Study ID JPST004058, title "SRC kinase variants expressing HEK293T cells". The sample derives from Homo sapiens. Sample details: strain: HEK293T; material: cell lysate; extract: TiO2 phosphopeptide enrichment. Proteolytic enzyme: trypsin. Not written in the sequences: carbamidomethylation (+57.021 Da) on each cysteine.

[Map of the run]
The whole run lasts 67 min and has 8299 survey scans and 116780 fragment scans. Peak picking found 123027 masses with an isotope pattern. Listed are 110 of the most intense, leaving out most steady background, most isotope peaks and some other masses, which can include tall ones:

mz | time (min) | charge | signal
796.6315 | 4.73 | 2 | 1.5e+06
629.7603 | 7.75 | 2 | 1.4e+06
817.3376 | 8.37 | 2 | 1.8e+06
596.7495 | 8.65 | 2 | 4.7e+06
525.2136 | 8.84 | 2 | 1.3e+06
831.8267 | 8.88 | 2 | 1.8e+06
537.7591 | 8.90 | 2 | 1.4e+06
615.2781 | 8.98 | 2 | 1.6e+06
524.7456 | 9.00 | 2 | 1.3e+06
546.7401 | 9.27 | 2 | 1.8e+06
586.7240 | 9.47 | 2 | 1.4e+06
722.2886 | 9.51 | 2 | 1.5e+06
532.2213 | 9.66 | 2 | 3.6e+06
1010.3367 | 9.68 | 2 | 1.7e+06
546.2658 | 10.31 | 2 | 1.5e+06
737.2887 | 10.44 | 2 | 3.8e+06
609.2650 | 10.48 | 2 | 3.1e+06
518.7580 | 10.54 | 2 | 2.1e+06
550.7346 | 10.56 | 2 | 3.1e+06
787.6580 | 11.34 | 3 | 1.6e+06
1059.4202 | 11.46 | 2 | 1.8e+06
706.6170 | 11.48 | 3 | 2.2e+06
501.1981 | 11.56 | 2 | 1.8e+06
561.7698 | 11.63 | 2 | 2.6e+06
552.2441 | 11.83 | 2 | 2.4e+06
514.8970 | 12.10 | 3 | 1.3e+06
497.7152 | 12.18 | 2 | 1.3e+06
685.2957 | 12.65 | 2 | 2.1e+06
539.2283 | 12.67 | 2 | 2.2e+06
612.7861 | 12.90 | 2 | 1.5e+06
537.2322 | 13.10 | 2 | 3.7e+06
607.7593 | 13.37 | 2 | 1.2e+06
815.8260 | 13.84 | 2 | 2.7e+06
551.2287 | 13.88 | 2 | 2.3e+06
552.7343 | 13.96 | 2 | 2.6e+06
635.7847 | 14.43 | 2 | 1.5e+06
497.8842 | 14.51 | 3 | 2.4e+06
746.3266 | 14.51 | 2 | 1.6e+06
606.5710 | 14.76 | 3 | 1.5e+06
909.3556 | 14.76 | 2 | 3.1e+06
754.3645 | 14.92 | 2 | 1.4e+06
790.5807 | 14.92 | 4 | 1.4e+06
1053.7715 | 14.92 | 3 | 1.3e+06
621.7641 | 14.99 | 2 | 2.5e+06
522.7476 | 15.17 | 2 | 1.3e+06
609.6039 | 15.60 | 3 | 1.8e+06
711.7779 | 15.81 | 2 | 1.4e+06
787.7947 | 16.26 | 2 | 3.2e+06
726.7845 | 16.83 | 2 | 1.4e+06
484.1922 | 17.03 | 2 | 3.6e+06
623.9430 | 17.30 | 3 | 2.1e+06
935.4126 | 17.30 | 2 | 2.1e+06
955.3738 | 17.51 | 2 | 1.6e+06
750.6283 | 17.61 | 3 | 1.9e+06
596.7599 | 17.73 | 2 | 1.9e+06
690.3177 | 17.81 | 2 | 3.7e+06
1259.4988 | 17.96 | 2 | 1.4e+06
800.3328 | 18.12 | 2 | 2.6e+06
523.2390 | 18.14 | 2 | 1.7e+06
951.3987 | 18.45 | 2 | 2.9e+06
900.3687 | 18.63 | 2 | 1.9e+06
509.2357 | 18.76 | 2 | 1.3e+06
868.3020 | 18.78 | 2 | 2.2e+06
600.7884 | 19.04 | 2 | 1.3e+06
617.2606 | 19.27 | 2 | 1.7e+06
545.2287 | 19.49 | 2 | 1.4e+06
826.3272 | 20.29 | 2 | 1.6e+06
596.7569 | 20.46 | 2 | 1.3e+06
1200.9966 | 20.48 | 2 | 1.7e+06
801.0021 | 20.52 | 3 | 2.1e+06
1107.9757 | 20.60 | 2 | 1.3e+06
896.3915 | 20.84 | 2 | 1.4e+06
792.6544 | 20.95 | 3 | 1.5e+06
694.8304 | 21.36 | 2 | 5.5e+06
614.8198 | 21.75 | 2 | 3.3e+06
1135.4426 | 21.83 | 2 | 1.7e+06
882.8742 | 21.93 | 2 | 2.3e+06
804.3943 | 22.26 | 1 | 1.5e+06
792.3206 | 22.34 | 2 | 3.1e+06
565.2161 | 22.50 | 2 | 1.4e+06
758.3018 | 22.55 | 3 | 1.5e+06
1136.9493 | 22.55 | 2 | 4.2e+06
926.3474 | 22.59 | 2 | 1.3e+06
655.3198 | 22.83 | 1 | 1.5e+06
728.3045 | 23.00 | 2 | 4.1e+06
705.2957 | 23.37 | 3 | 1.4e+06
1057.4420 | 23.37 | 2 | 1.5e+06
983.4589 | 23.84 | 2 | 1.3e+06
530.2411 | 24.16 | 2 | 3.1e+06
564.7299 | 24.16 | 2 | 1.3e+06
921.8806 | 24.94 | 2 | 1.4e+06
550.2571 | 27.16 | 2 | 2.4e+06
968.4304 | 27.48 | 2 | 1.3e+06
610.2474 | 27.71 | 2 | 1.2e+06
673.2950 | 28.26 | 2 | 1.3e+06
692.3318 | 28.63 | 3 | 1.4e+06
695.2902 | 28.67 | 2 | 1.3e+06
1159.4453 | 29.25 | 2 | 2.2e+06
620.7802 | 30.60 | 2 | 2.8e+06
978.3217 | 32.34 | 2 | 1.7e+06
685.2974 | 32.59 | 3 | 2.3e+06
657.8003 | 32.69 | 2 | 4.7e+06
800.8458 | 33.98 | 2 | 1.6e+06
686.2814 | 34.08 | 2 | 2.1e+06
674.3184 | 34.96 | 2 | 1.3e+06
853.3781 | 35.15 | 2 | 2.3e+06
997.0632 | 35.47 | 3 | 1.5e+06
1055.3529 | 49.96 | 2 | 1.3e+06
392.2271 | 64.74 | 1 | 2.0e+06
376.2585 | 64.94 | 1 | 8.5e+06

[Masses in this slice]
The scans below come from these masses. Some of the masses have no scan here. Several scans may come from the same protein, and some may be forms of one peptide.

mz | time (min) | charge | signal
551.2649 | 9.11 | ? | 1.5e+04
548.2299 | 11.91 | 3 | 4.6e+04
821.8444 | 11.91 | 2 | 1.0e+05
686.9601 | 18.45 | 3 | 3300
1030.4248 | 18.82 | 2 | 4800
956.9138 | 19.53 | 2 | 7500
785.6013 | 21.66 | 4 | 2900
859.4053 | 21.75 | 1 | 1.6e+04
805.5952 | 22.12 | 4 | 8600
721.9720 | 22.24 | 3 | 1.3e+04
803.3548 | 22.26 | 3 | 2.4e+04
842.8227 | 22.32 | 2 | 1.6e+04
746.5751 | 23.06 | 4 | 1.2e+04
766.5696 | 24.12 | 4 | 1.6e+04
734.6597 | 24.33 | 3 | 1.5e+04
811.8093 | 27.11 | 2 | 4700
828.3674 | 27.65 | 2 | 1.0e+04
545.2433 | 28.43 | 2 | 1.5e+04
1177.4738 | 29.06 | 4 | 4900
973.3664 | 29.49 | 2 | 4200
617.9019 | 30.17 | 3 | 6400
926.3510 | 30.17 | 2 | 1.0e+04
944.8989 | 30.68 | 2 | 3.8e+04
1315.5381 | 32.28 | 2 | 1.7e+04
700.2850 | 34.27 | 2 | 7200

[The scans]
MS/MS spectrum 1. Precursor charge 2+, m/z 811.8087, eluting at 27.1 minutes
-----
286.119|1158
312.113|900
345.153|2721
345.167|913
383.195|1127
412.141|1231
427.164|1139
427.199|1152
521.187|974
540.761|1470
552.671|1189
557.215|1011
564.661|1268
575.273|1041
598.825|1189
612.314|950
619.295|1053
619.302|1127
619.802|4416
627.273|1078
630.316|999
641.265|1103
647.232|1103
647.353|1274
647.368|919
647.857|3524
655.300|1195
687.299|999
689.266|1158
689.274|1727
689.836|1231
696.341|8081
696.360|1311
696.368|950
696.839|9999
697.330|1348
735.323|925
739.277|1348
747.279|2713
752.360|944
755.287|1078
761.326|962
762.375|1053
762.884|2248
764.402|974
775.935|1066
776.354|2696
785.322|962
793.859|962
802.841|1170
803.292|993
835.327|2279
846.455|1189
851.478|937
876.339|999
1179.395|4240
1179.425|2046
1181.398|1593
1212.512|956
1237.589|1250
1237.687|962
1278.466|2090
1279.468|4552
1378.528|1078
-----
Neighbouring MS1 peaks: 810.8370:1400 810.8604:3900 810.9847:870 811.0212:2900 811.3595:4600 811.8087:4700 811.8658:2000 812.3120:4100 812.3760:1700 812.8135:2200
Candidate sequences:
1. NMVVDDDSPEMY(+79.97)K - 90%
Fragment annotation: 345.153 [b3]; 427.199 [b4-NH3]; 521.187 [y3]; 689.266 [y11++]; 747.279 [y5]; 803.292 [prec-NH3++]; 876.339 [b8]; 1179.395 [y9]; 1278.466 [y10]

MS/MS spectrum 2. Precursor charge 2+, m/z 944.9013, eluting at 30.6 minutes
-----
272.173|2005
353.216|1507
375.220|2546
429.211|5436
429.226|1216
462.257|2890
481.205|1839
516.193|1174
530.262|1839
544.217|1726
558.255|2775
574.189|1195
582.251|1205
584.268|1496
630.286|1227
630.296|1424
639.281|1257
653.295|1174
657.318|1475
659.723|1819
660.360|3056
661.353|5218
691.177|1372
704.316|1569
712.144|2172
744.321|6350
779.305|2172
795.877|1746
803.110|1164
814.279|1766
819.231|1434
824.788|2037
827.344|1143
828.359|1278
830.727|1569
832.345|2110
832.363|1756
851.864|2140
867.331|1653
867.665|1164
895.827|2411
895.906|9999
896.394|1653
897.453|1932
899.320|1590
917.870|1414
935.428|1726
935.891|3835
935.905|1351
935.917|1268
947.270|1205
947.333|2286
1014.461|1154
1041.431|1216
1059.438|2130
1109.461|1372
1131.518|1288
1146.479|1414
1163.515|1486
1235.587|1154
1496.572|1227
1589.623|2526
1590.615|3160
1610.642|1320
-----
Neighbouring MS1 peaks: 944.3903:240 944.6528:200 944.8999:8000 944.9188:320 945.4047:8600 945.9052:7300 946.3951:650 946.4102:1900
Candidate sequences:
1. WLEEADSSSGS(+79.97)PTSIDK - 85%
2. WLEEADSS(+79.97)SGSPTSIDK - 5%
3. WLEEADSSS(+79.97)GSPTSIDK - 5%
Fragment annotation for the leading candidate: 272.173 [a2]; 375.220 [y3]; 429.211 [b3]; 462.257 [y4]; 530.262 [a4]; 558.255 [b4]; 660.360 [y6]; 744.321 [b6]; 827.344 [y7]; 851.864 [y16++]; 895.906 [prec-H3PO4++]; 935.891 [prec-H2O++]; 1041.431 [y10-NH3]; 1496.572 [b14-H2O]; 1589.623 [y15]; 1590.615 [y15 iso1]

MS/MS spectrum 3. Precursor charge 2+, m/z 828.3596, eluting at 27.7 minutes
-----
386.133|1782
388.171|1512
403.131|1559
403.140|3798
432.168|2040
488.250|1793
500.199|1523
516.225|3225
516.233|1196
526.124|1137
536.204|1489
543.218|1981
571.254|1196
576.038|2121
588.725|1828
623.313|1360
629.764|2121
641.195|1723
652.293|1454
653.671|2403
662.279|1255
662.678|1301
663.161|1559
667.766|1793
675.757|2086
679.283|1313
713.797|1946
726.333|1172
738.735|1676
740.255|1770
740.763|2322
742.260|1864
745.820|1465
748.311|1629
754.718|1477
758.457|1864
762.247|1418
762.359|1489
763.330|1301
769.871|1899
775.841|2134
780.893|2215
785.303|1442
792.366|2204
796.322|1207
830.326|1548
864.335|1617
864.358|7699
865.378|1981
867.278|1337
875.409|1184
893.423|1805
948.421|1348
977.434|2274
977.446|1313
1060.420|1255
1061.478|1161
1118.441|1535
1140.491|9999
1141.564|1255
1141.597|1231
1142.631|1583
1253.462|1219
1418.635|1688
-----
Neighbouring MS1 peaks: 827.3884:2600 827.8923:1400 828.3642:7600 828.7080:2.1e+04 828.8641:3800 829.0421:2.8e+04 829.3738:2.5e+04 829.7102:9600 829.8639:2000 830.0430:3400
Candidate sequences:
1. CQNIYLTTGY(+79.97)AGSK - 85%
Fragment annotation: 403.140 [b3]; 516.225 [b4]; 679.283 [b5]; 792.366 [b6]; 864.358 [y8]; 875.409 [b7-H2O]; 893.423 [b7]; 977.434 [y9]; 1140.491 [y10]

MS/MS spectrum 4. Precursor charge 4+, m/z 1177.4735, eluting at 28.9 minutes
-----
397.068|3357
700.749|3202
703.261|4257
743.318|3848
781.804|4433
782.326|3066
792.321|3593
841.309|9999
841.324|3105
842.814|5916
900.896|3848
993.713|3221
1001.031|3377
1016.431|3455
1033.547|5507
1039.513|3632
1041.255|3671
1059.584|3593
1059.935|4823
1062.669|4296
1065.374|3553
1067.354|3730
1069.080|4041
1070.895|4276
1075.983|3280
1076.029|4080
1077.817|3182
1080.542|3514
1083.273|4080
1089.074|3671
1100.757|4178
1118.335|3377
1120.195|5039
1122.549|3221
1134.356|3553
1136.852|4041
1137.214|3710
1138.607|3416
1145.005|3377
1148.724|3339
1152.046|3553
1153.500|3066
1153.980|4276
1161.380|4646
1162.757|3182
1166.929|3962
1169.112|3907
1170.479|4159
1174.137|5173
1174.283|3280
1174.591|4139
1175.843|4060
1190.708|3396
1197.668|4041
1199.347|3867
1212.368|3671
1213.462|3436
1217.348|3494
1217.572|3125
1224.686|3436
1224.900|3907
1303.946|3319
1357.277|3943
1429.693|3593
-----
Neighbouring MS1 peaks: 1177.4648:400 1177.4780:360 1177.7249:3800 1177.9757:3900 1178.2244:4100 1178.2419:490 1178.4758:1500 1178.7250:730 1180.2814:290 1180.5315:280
Candidate sequences: none found

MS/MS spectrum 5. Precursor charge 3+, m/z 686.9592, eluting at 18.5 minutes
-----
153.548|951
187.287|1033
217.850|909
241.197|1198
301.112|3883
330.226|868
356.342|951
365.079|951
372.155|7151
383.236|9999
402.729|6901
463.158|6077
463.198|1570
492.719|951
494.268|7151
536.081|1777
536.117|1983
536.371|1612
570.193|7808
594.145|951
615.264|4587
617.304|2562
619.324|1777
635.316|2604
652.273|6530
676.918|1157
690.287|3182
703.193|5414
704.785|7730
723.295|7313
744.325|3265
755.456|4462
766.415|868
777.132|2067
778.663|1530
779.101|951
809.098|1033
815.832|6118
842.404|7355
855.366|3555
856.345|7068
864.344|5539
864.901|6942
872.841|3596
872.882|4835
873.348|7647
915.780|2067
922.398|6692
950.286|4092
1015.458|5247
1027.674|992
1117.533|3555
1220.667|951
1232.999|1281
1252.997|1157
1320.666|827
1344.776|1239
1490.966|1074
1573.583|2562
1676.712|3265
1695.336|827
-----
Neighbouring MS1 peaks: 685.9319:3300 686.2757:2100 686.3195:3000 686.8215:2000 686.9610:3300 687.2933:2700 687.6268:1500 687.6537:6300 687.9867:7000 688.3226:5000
Candidate sequences:
1. SQVNGEAGSY(+79.97)EMTNQHVK - 85%
Fragment annotation: 301.112 [internal-NGE]; 383.236 [y3]; 494.268 [y4-NH3]; 615.264 [b6]; 815.832 [y14++]; 864.344 [y15-NH3++]; 872.841 [y15++]

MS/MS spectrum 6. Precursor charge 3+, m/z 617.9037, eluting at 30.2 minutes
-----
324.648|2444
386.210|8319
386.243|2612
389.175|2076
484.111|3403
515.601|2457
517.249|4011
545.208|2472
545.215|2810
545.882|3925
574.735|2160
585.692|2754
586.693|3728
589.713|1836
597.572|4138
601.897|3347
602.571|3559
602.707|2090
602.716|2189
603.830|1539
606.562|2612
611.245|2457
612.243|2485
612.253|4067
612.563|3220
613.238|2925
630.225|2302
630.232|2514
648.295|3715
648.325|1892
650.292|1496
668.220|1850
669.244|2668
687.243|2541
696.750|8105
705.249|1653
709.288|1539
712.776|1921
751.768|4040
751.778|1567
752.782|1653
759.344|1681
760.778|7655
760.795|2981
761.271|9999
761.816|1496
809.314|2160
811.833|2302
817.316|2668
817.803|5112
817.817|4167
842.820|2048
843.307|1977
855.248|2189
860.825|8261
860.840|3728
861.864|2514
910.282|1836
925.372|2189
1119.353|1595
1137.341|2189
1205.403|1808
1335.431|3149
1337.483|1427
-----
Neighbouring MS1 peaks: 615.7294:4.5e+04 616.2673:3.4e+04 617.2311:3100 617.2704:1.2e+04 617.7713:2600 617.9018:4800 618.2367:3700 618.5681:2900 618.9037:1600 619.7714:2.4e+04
Candidate sequences:
1. MSIEY(+79.97)KY(+79.97)EMMPNR - 99%
Fragment annotation: 324.648 [y5++]; 386.210 [y3]; 389.175 [y6++]; 517.249 [y4]; 545.208 [y11+++]; 574.735 [y8++]; 602.707 [b8++]; 648.295 [y5]; 668.220 [b9++]; 687.243 [y9-H2O++]; 751.768 [y10-H2O++]; 760.778 [y10++]; 817.316 [y11++]; 817.817 [y11++ iso1]; 860.825 [y12++]; 1335.431 [b9]

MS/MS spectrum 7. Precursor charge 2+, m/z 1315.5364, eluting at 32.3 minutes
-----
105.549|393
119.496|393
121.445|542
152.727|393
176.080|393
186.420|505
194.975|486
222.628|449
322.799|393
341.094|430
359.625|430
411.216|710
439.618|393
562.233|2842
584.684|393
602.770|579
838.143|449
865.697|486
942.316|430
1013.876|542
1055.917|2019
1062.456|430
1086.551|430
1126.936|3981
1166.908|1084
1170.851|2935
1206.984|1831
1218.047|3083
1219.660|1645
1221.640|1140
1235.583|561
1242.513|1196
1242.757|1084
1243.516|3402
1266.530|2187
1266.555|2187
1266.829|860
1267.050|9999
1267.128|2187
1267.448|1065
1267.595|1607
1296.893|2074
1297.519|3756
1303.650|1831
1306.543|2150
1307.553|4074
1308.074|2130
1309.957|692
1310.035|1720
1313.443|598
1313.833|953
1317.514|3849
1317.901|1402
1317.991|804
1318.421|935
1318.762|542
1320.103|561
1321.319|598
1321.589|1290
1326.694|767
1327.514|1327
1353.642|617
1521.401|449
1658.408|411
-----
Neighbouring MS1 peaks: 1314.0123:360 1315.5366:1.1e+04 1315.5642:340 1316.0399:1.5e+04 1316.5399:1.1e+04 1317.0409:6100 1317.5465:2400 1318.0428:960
Candidate sequences: unassigned

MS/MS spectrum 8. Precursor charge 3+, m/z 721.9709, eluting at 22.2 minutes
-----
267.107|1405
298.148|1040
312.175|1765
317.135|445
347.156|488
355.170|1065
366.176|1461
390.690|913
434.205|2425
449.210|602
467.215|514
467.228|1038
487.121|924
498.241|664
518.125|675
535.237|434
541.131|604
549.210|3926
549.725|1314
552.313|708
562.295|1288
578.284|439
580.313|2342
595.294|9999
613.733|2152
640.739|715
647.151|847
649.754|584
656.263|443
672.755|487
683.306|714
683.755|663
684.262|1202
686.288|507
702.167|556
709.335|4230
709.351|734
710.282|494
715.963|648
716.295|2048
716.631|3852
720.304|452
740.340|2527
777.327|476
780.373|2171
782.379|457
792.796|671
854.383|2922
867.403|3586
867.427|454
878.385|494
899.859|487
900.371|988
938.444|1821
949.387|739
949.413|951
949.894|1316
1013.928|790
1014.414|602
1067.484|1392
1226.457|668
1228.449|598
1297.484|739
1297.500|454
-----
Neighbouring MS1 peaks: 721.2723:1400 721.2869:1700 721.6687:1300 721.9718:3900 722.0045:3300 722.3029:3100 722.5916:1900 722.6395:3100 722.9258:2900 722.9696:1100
Candidate sequences:
1. HEVTICNY(+79.97)EASANPADHR - 99%
Fragment annotation: 267.107 [b2]; 298.148 [y5++]; 312.175 [y2]; 355.170 [y6++]; 366.176 [b3]; 390.690 [y7++]; 434.205 [y8++]; 449.210 [b4-H2O]; 467.228 [b4]; 487.121 [internal-NY(+79.97)E]; 498.241 [y4]; 549.210 [b8++]; 552.313 [a5]; 562.295 [b5-H2O]; 580.313 [b5]; 595.294 [y5]; 613.733 [b9++]; 640.739 [b10-NH3++]; 647.151 [internal-CNY(+79.97)E]; 683.755 [b11-H2O++]; 684.262 [b11-NH3++]; 709.335 [y6]; 715.963 [prec-H2O+++]; 716.295 [prec-NH3+++]; 716.631 [prec-NH3+++ iso1]; 740.340 [b6]; 780.373 [y7]; 792.796 [y13++]; 854.383 [b7]; 867.403 [y8]; 899.859 [y15++]; 938.444 [y9]; 949.387 [y16++]; 949.894 [y16++ iso1]; 1013.928 [y17++]; 1067.484 [y10]; 1226.457 [b9]; 1297.484 [b10]

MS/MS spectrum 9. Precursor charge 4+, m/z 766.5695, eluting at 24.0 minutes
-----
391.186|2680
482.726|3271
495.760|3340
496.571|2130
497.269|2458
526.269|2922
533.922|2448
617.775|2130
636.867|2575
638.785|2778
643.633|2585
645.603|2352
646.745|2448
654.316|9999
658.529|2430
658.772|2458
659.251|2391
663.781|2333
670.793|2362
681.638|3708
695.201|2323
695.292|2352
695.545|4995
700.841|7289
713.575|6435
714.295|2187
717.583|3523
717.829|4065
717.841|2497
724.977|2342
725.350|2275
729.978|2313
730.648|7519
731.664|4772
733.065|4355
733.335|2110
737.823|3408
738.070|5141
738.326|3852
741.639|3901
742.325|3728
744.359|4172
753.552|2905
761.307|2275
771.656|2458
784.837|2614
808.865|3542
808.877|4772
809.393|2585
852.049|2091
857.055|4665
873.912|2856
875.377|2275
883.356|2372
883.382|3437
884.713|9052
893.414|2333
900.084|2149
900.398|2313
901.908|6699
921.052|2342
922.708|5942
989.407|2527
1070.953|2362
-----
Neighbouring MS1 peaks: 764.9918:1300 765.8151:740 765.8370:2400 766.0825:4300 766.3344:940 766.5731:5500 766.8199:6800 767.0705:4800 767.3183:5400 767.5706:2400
Candidate sequences:
1. VAEPGAEATS(+79.97)S(+79.97)TGEESGSEHPPAVPMHNK - 40%
2. VAEPGAEAT(+79.97)S(+79.97)STGEESGSEHPPAVPMHNK - 15%
3. VAEPGAEATS(+79.97)ST(+79.97)GEESGSEHPPAVPMHNK - 10%
4. VAEPGAEAT(+79.97)SS(+79.97)TGEESGSEHPPAVPMHNK - 10%
Fragment annotation for the leading candidate: 495.760 [y9++]; 496.571 [y14+++]; 654.316 [b7]; 700.841 [y13++]; 725.350 [b8]; 744.359 [y14++]; 808.877 [y15++]; 893.414 [y17-NH3++]; 901.908 [y17++]

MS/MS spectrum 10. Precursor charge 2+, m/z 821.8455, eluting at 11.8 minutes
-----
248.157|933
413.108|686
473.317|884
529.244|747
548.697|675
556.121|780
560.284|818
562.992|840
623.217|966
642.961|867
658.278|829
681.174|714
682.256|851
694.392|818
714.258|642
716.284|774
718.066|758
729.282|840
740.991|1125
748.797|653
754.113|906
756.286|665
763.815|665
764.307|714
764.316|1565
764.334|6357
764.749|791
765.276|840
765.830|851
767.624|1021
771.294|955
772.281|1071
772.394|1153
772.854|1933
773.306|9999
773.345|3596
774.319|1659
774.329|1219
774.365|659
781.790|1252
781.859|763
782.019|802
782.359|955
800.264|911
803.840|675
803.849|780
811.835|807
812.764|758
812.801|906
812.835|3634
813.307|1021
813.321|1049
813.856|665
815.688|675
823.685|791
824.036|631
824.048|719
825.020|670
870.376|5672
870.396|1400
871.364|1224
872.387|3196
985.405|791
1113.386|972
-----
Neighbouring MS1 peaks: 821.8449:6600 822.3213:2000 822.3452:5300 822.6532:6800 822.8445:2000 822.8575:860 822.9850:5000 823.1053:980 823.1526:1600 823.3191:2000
Candidate sequences:
1. DERQEDPY(+79.97)GPQTK - 98%
Fragment annotation: 248.157 [y2]; 529.244 [b4]; 658.278 [b5]; 748.797 [b12++]; 756.286 [b6-NH3]; 764.334 [y12++]; 772.854 [prec-H3PO4++]; 773.306 [b6]; 812.835 [prec-H2O++]; 813.321 [prec-NH3++]; 870.376 [b7]; 985.405 [y8]; 1113.386 [b8]

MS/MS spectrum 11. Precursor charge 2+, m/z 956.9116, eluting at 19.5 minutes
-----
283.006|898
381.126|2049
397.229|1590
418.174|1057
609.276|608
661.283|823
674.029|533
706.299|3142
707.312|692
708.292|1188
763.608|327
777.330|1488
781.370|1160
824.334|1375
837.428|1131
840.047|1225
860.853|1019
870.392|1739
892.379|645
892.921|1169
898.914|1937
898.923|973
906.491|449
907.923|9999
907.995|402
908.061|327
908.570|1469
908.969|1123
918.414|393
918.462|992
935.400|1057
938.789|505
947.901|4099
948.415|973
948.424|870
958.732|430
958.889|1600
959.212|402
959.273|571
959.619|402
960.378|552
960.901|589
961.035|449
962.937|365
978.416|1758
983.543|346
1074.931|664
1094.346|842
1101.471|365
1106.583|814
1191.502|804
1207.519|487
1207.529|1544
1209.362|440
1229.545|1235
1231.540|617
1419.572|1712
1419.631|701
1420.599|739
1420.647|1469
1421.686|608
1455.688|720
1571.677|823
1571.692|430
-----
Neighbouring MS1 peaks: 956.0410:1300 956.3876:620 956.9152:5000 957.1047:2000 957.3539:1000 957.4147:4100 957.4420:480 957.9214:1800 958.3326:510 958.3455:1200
Candidate sequences:
1. RGS(+79.97)LPDTQPSQGPST(+79.97)PK - 35%
2. RGS(+79.97)LPDTQPS(+79.97)QGPSTPK - 35%
3. RGS(+79.97)LPDTQPSQGPS(+79.97)TPK - 15%
Fragment annotation for the leading candidate: 381.126 [b3]; 609.276 [y5]; 706.299 [b6]; 777.330 [y7-NH3]; 837.428 [b8-H3PO4]; 907.923 [prec-H3PO4++]; 935.400 [b8]; 947.901 [prec-H2O++]; 948.415 [prec-NH3++]; 978.416 [y9]; 1101.471 [b10-H2O]; 1207.529 [y11]; 1229.545 [b11-H2O]; 1419.631 [y13]; 1571.692 [b15-H3PO4]

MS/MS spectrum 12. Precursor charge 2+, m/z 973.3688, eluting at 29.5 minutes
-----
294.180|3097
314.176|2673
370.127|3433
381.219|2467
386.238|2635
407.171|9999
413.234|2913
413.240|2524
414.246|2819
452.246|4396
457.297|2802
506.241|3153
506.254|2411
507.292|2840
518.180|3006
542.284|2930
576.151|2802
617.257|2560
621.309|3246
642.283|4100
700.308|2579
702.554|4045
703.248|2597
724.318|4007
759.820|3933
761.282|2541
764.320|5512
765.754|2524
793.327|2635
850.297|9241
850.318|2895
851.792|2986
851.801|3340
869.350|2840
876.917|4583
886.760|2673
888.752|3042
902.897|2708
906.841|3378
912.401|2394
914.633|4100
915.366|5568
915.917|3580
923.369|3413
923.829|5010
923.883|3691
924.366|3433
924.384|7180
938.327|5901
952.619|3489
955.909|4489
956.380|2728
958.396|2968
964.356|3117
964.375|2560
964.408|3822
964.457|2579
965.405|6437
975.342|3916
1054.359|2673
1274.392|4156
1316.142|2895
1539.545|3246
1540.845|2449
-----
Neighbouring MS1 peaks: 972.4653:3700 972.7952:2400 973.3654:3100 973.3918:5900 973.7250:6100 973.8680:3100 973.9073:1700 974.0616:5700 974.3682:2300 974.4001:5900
Candidate sequences:
1. VFCVEEEDS(+79.97)ESS(+79.97)LQK - 50%
2. VFCVEEEDS(+79.97)ES(+79.97)SLQK - 35%
3. VFCVEEEDSES(+79.97)S(+79.97)LQK - 10%
Fragment annotation for the leading candidate: 407.171 [b3]; 506.241 [b4]; 518.180 [y8-H2O++]; 642.283 [y5]; 761.282 [y12-H2O++]; 764.320 [b6]; 850.297 [y13++]; 923.829 [y14++]; 924.366 [prec-H3PO4++]; 938.327 [y7]; 964.356 [prec-H2O++]; 1539.545 [y12]

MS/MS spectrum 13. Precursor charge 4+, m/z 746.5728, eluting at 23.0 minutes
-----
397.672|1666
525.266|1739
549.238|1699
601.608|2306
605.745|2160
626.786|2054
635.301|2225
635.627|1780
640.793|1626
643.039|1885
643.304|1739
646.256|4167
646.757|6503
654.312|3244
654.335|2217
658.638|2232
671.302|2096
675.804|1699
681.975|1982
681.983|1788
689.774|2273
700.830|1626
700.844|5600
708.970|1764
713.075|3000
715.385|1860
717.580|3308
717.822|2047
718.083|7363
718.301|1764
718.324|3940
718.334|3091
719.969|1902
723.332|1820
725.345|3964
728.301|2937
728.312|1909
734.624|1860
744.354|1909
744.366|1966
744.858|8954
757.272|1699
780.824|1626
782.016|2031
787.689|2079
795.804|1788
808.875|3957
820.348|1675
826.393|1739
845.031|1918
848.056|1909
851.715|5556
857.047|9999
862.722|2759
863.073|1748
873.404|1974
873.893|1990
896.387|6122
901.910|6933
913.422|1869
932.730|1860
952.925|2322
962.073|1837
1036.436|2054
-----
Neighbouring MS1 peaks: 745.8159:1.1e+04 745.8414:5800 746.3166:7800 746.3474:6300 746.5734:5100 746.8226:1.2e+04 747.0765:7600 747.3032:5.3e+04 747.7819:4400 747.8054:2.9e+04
Candidate sequences:
1. VAEPGAEATS(+79.97)STGEESGSEHPPAVPMHNK - 40%
2. VAEPGAEATSS(+79.97)TGEESGSEHPPAVPMHNK - 35%
3. VAEPGAEATSST(+79.97)GEESGSEHPPAVPMHNK - 10%
Fragment annotation for the leading candidate: 525.266 [b6]; 601.608 [y17+++]; 635.301 [y18+++]; 654.312 [b7]; 700.844 [y13++]; 719.969 [y20+++]; 725.345 [b8]; 744.354 [y14++]; 808.875 [y15++]; 820.348 [y23+++]; 826.393 [b9]; 873.404 [y16++]; 901.910 [y17++]; 962.073 [y28+++]

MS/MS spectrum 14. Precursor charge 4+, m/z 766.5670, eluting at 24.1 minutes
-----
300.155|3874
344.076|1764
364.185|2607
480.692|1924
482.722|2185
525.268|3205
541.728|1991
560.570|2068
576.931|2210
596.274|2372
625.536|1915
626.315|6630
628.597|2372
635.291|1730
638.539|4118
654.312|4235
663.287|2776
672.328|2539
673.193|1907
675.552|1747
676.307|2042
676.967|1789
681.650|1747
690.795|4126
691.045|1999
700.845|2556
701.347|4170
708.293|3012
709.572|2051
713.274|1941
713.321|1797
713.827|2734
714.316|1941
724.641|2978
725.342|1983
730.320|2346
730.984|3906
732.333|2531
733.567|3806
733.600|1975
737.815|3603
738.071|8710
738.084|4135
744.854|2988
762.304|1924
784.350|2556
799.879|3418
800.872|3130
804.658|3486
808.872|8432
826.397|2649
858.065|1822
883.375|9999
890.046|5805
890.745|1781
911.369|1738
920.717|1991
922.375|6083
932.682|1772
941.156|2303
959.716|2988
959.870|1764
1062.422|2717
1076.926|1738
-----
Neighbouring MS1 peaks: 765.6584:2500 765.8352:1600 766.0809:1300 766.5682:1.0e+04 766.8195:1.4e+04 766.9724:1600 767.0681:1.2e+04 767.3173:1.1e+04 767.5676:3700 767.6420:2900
Candidate sequences:
1. VAEPGAEATSS(+79.97)TGEES(+79.97)GSEHPPAVPMHNK - 25%
2. VAEPGAEATS(+79.97)STGEES(+79.97)GSEHPPAVPMHNK - 20%
3. VAEPGAEATS(+79.97)S(+79.97)TGEESGSEHPPAVPMHNK - 15%
4. VAEPGAEATSST(+79.97)GEES(+79.97)GSEHPPAVPMHNK - 10%
Fragment annotation for the leading candidate: 300.155 [b3]; 525.268 [b6]; 626.315 [y5]; 654.312 [b7]; 672.328 [y12++]; 700.845 [y13++]; 701.347 [y13++ iso1]; 725.342 [b8]; 762.304 [prec-NH3++++]; 784.350 [y14++]; 799.879 [y15-H3PO4++]; 826.397 [b9]; 1062.422 [b11-H2O]

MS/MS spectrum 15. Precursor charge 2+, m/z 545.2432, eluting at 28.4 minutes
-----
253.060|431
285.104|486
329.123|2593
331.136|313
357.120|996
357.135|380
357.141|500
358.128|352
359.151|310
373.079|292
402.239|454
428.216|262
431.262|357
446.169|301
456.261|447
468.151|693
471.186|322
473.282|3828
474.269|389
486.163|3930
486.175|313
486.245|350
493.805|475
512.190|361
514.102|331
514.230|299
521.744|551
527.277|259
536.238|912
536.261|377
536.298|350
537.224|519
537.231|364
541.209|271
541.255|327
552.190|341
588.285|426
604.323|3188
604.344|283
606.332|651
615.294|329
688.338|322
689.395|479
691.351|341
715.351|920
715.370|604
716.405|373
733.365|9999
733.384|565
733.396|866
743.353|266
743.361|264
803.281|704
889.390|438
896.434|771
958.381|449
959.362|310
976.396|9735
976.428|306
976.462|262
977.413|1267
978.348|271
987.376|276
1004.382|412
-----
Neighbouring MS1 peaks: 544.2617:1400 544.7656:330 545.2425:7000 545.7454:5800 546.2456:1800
Candidate sequences:
1. LY(+79.97)EMANLR - 99%
Fragment annotation: 329.123 [a2]; 357.120 [b2]; 373.079 [internal-Y(+79.97)E]; 446.169 [internal-EMAN]; 468.151 [b3-H2O]; 473.282 [y4]; 486.163 [b3]; 536.238 [prec-H2O++]; 604.323 [y5]; 715.351 [y6-H2O]; 733.365 [y6]; 958.381 [y7-H2O]; 959.362 [y7-NH3]; 976.396 [y7]

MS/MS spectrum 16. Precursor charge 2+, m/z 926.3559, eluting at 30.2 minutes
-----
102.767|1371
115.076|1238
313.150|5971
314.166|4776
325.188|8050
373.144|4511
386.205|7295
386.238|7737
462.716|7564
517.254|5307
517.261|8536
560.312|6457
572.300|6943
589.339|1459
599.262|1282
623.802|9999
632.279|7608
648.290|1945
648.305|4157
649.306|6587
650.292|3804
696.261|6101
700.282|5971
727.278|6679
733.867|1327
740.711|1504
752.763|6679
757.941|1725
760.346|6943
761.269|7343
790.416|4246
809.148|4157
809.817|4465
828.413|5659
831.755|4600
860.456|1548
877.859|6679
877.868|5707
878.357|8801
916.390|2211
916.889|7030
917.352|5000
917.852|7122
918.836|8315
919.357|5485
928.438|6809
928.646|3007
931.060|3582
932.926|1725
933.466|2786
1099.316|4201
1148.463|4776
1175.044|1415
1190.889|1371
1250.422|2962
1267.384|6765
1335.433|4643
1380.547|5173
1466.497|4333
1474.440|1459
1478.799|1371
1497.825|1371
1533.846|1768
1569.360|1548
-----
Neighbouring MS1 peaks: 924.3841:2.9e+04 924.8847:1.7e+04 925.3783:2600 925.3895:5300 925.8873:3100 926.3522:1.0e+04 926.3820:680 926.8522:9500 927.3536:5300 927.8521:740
The same neutral mass as scan 6, in a different charge state and at about the same time. Recurring here: that scan's b9, y4 and y5.
Candidate sequences:
1. MSIEY(+79.97)KY(+79.97)EMMPNR - 75%
2. MS(+79.97)IEYKY(+79.97)EMMPNR - 15%
Fragment annotation for the leading candidate: 517.254 [y4]; 648.290 [y5]; 696.261 [y9++]; 917.352 [prec-H2O++]; 917.852 [prec-NH3++]; 1148.463 [y8]; 1335.433 [b9]; 1466.497 [b10]

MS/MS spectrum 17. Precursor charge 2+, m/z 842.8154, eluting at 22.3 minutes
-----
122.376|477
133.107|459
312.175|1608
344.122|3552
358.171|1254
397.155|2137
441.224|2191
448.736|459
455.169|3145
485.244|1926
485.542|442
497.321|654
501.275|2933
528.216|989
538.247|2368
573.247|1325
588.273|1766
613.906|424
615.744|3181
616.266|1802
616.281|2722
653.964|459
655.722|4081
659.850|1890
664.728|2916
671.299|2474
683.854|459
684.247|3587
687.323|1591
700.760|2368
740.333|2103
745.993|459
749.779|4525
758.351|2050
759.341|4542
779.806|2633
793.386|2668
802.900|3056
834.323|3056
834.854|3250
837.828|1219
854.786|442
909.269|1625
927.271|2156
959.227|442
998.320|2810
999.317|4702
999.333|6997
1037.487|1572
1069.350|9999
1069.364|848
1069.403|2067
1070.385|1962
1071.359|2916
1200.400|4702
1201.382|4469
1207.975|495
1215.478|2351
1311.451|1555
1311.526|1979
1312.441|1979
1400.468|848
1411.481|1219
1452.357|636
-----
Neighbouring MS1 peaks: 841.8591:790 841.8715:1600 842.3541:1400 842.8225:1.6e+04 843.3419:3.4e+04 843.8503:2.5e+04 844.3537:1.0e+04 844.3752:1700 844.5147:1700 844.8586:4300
Candidate sequences:
1. GEVAQMAAY(+79.97)Y(+79.97)EHR - 99%
Fragment annotation: 312.175 [y2]; 441.224 [y3]; 485.244 [b5]; 616.281 [b6]; 655.722 [y9-H2O++]; 664.728 [y9++]; 684.247 [y4]; 687.323 [b7]; 740.333 [b8-H2O]; 749.779 [y11++]; 758.351 [b8]; 909.269 [y5-H2O]; 927.271 [y5]; 998.320 [y6]; 1069.350 [y7]; 1200.400 [y8]; 1311.451 [y9-NH3]

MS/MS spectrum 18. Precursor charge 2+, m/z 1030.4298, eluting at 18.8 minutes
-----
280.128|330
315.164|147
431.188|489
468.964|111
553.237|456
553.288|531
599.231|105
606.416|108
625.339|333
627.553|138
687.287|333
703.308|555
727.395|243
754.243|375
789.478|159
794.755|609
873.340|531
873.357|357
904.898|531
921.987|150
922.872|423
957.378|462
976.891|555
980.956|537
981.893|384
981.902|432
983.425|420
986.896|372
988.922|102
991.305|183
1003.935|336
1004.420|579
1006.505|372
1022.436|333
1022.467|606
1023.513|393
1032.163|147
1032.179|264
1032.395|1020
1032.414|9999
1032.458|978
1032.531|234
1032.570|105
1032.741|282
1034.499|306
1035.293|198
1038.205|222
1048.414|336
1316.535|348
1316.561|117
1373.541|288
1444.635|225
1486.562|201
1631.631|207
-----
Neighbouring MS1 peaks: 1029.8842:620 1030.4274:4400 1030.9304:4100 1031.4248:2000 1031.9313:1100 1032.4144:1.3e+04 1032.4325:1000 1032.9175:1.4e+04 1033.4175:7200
Candidate sequences:
1. SQVN(+0.98)GEAGS(+79.97)YEMTNQHVK - 60%
Fragment annotation: 315.164 [b3]; 599.231 [b6-NH3]; 625.339 [y5]; 687.287 [b7]; 873.340 [y15++]; 922.872 [y16++]; 957.378 [b17++]; 986.896 [y17++]; 1316.535 [y10]; 1373.541 [y11]

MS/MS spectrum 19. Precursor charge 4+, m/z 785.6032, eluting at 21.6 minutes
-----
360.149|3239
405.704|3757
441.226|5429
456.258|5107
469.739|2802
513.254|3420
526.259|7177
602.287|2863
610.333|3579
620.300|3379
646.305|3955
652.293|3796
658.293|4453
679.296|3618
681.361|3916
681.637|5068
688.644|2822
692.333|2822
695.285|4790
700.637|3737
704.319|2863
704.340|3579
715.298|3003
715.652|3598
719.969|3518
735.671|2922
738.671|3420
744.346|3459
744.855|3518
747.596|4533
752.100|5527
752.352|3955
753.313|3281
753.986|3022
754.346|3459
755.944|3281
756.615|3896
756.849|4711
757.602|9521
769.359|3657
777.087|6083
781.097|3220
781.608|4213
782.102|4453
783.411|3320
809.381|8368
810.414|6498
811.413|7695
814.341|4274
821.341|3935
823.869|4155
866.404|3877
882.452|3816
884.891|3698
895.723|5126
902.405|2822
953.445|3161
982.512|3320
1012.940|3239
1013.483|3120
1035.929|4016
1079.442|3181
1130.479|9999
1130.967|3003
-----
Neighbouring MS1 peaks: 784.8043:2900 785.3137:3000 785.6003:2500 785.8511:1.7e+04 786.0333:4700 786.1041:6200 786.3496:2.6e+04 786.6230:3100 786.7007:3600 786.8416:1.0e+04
Candidate sequences:
1. RVAEPGAEATS(+79.97)STGEESGSEHPPAVPMHNK - 20%
2. RVAEPGAEAT(+79.97)SSTGEESGSEHPPAVPMHNK - 15%
3. RVAEPGAEATSS(+79.97)TGEESGSEHPPAVPMHNK - 10%
Fragment annotation for the leading candidate: 405.704 [b8++]; 441.226 [b9++]; 456.258 [b4]; 526.259 [b11-H3PO4++]; 610.333 [b6]; 620.300 [b13-H3PO4++]; 681.361 [b7]; 692.333 [y13-NH3++]; 719.969 [y20+++]; 744.346 [y14++]; 753.313 [b15-H2O++]; 781.097 [prec-H2O++++]; 810.414 [b8]; 982.512 [b10]; 1079.442 [y20++]

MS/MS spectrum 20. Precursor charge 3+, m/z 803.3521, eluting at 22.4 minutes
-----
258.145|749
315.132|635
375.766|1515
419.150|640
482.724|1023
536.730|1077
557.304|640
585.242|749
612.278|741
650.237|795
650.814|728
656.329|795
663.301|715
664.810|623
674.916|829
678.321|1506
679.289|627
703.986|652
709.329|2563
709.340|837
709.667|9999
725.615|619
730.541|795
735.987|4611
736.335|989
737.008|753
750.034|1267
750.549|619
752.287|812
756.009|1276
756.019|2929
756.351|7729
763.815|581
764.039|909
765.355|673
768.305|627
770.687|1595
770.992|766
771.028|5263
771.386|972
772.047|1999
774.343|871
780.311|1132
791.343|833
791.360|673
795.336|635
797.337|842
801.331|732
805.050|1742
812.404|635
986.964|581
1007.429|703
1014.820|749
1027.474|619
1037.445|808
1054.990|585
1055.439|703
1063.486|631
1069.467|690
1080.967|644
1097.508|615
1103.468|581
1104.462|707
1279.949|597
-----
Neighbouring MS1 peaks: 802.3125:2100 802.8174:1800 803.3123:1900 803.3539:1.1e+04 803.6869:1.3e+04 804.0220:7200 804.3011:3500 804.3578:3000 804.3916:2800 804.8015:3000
Candidate sequences:
1. TT(+79.97)PPPGRPPAPSSEEEDGEAVAH - 20%
2. TTPPPGRPPAPS(+79.97)SEEEDGEAVAH - 15%
3. TTPPPGRPPAPSS(+79.97)EEEDGEAVAH - 15%
4. T(+79.97)TPPPGRPPAPSSEEEDGEAVAH - 10%
Fragment annotation for the leading candidate: 482.724 [b9-NH3++]; 709.329 [y21+++]; 770.687 [prec-H3PO4+++]; 791.343 [b15++]; 797.337 [prec-H2O+++]; 1054.990 [y21-NH3++]; 1063.486 [y21++]

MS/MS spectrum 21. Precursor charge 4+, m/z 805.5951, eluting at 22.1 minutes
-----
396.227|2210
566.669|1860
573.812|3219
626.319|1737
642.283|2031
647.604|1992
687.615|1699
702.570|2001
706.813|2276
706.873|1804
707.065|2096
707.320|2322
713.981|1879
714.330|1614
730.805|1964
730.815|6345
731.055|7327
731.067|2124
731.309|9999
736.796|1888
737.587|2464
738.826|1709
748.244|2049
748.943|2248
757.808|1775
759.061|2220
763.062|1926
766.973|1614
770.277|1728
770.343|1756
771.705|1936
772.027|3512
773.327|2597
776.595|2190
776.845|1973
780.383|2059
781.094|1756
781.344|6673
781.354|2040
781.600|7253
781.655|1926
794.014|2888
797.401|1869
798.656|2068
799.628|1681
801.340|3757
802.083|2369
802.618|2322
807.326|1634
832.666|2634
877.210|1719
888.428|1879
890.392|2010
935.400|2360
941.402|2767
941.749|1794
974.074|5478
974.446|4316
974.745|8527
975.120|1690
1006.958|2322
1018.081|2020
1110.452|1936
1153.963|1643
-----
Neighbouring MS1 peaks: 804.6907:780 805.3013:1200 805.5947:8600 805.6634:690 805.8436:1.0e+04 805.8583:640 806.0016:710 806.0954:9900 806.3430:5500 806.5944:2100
Candidate sequences:
1. VAEPGAEATSSTGEES(+79.97)GS(+79.97)EHPPAVPMHNKR - 20%
2. VAEPGAEATSST(+79.97)GEES(+79.97)GSEHPPAVPMHNKR - 10%
3. VAEPGAEATSS(+79.97)TGEES(+79.97)GSEHPPAVPMHNKR - 10%
Fragment annotation for the leading candidate: 573.812 [y10++]; 706.873 [y12++]; 730.805 [y27++++]; 763.062 [y28++++]; 781.094 [prec-H3PO4++++]; 781.354 [y13-H2O++]; 798.656 [y21+++]; 801.340 [prec-NH3++++]; 974.074 [y27+++]; 1110.452 [y19++]; 1153.963 [y20++]

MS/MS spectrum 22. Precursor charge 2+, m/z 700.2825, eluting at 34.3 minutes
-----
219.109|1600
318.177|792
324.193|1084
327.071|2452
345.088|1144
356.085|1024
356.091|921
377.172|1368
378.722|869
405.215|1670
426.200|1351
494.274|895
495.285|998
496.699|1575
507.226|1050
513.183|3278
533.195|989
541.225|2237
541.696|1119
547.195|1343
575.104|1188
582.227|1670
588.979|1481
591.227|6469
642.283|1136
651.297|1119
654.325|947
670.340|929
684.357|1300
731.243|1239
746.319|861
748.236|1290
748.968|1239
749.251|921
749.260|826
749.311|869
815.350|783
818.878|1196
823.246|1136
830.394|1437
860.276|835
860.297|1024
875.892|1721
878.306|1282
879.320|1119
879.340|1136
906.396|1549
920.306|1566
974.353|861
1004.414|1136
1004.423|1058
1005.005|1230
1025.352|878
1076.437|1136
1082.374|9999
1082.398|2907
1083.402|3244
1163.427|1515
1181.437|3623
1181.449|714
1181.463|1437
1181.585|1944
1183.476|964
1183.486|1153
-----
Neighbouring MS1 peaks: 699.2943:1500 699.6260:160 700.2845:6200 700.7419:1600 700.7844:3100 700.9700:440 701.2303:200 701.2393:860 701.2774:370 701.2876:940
Candidate sequences:
1. AFVGFEY(+79.97)EDSR - 98%
Fragment annotation: 219.109 [b2]; 318.177 [b3]; 377.172 [y3]; 513.183 [y7++]; 541.696 [y8++]; 582.227 [y9-H2O++]; 591.227 [y9++]; 651.297 [prec-H3PO4++]; 731.243 [y5-H2O]; 749.251 [y5]; 860.276 [y6-H2O]; 878.306 [y6]; 1025.352 [y7]; 1082.374 [y8]; 1163.427 [y9-H2O]; 1181.449 [y9]

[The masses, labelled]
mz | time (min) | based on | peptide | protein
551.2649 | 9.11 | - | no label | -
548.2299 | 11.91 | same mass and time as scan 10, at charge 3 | DERQEDPY(+79.97)GPQTK | NKRF
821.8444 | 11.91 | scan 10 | DERQEDPY(+79.97)GPQTK | NKRF
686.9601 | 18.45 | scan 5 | SQVNGEAGSY(+79.97)EMTNQHVK | CTDSPL2
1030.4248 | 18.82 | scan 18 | SQVN(+0.98)GEAGS(+79.97)YEMTNQHVK (uncertain) | CTDSPL2, if the peptide is right
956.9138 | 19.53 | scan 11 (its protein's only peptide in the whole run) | RGS(+79.97)LPDTQPSQGPST(+79.97)PK (site uncertain) | KIF18B (rests on one peptide)
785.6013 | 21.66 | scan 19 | RVAEPGAEATS(+79.97)STGEESGSEHPPAVPMHNK (only a guess) | RRP1B, if the peptide is right
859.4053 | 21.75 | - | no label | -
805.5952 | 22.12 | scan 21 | VAEPGAEATSSTGEES(+79.97)GS(+79.97)EHPPAVPMHNKR (only a guess) | RRP1B, if the peptide is right
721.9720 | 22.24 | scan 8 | HEVTICNY(+79.97)EASANPADHR | PITHD1
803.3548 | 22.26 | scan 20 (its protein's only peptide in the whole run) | TT(+79.97)PPPGRPPAPSSEEEDGEAVAH (only a guess) | LRATD2, if the peptide is right (rests on one peptide)
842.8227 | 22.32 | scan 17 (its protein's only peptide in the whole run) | GEVAQMAAY(+79.97)Y(+79.97)EHR | RFC3 (rests on one peptide)
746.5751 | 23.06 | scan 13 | VAEPGAEATS(+79.97)STGEESGSEHPPAVPMHNK (site uncertain) | RRP1B
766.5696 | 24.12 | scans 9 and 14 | VAEPGAEATS(+79.97)S(+79.97)TGEESGSEHPPAVPMHNK (only a guess) | RRP1B, if the peptide is right
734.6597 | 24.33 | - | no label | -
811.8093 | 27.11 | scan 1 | NMVVDDDSPEMY(+79.97)K | NEXN
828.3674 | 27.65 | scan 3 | CQNIYLTTGY(+79.97)AGSK | NKRF
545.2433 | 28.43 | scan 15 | LY(+79.97)EMANLR | DHX34
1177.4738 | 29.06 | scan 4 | no label | -
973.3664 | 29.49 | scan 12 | VFCVEEEDS(+79.97)ESS(+79.97)LQK (site uncertain) | RRP1B
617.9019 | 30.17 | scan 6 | MSIEY(+79.97)KY(+79.97)EMMPNR | NKRF
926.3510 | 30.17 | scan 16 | MSIEY(+79.97)KY(+79.97)EMMPNR (site uncertain) | NKRF
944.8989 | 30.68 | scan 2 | WLEEADSSSGS(+79.97)PTSIDK (site uncertain) | POU3F2
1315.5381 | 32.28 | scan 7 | no label | -
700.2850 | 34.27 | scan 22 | AFVGFEY(+79.97)EDSR | SMG8

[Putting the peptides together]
- Scans 3, 6, 10 and 16: 3 peptides of NF-kappa-B-repressing factor (NKRF, O15226). These scans cover residues 69-81, 246-259 and 362-374 of its 690 residues.
- Scans 12 and 13: 2 peptides of Ribosomal RNA processing protein 1 homolog B (RRP1B, Q14684). These scans cover residues 384-398 and 443-471 of its 758 residues. Scans 9, 14, 19 and 21 may belong here too.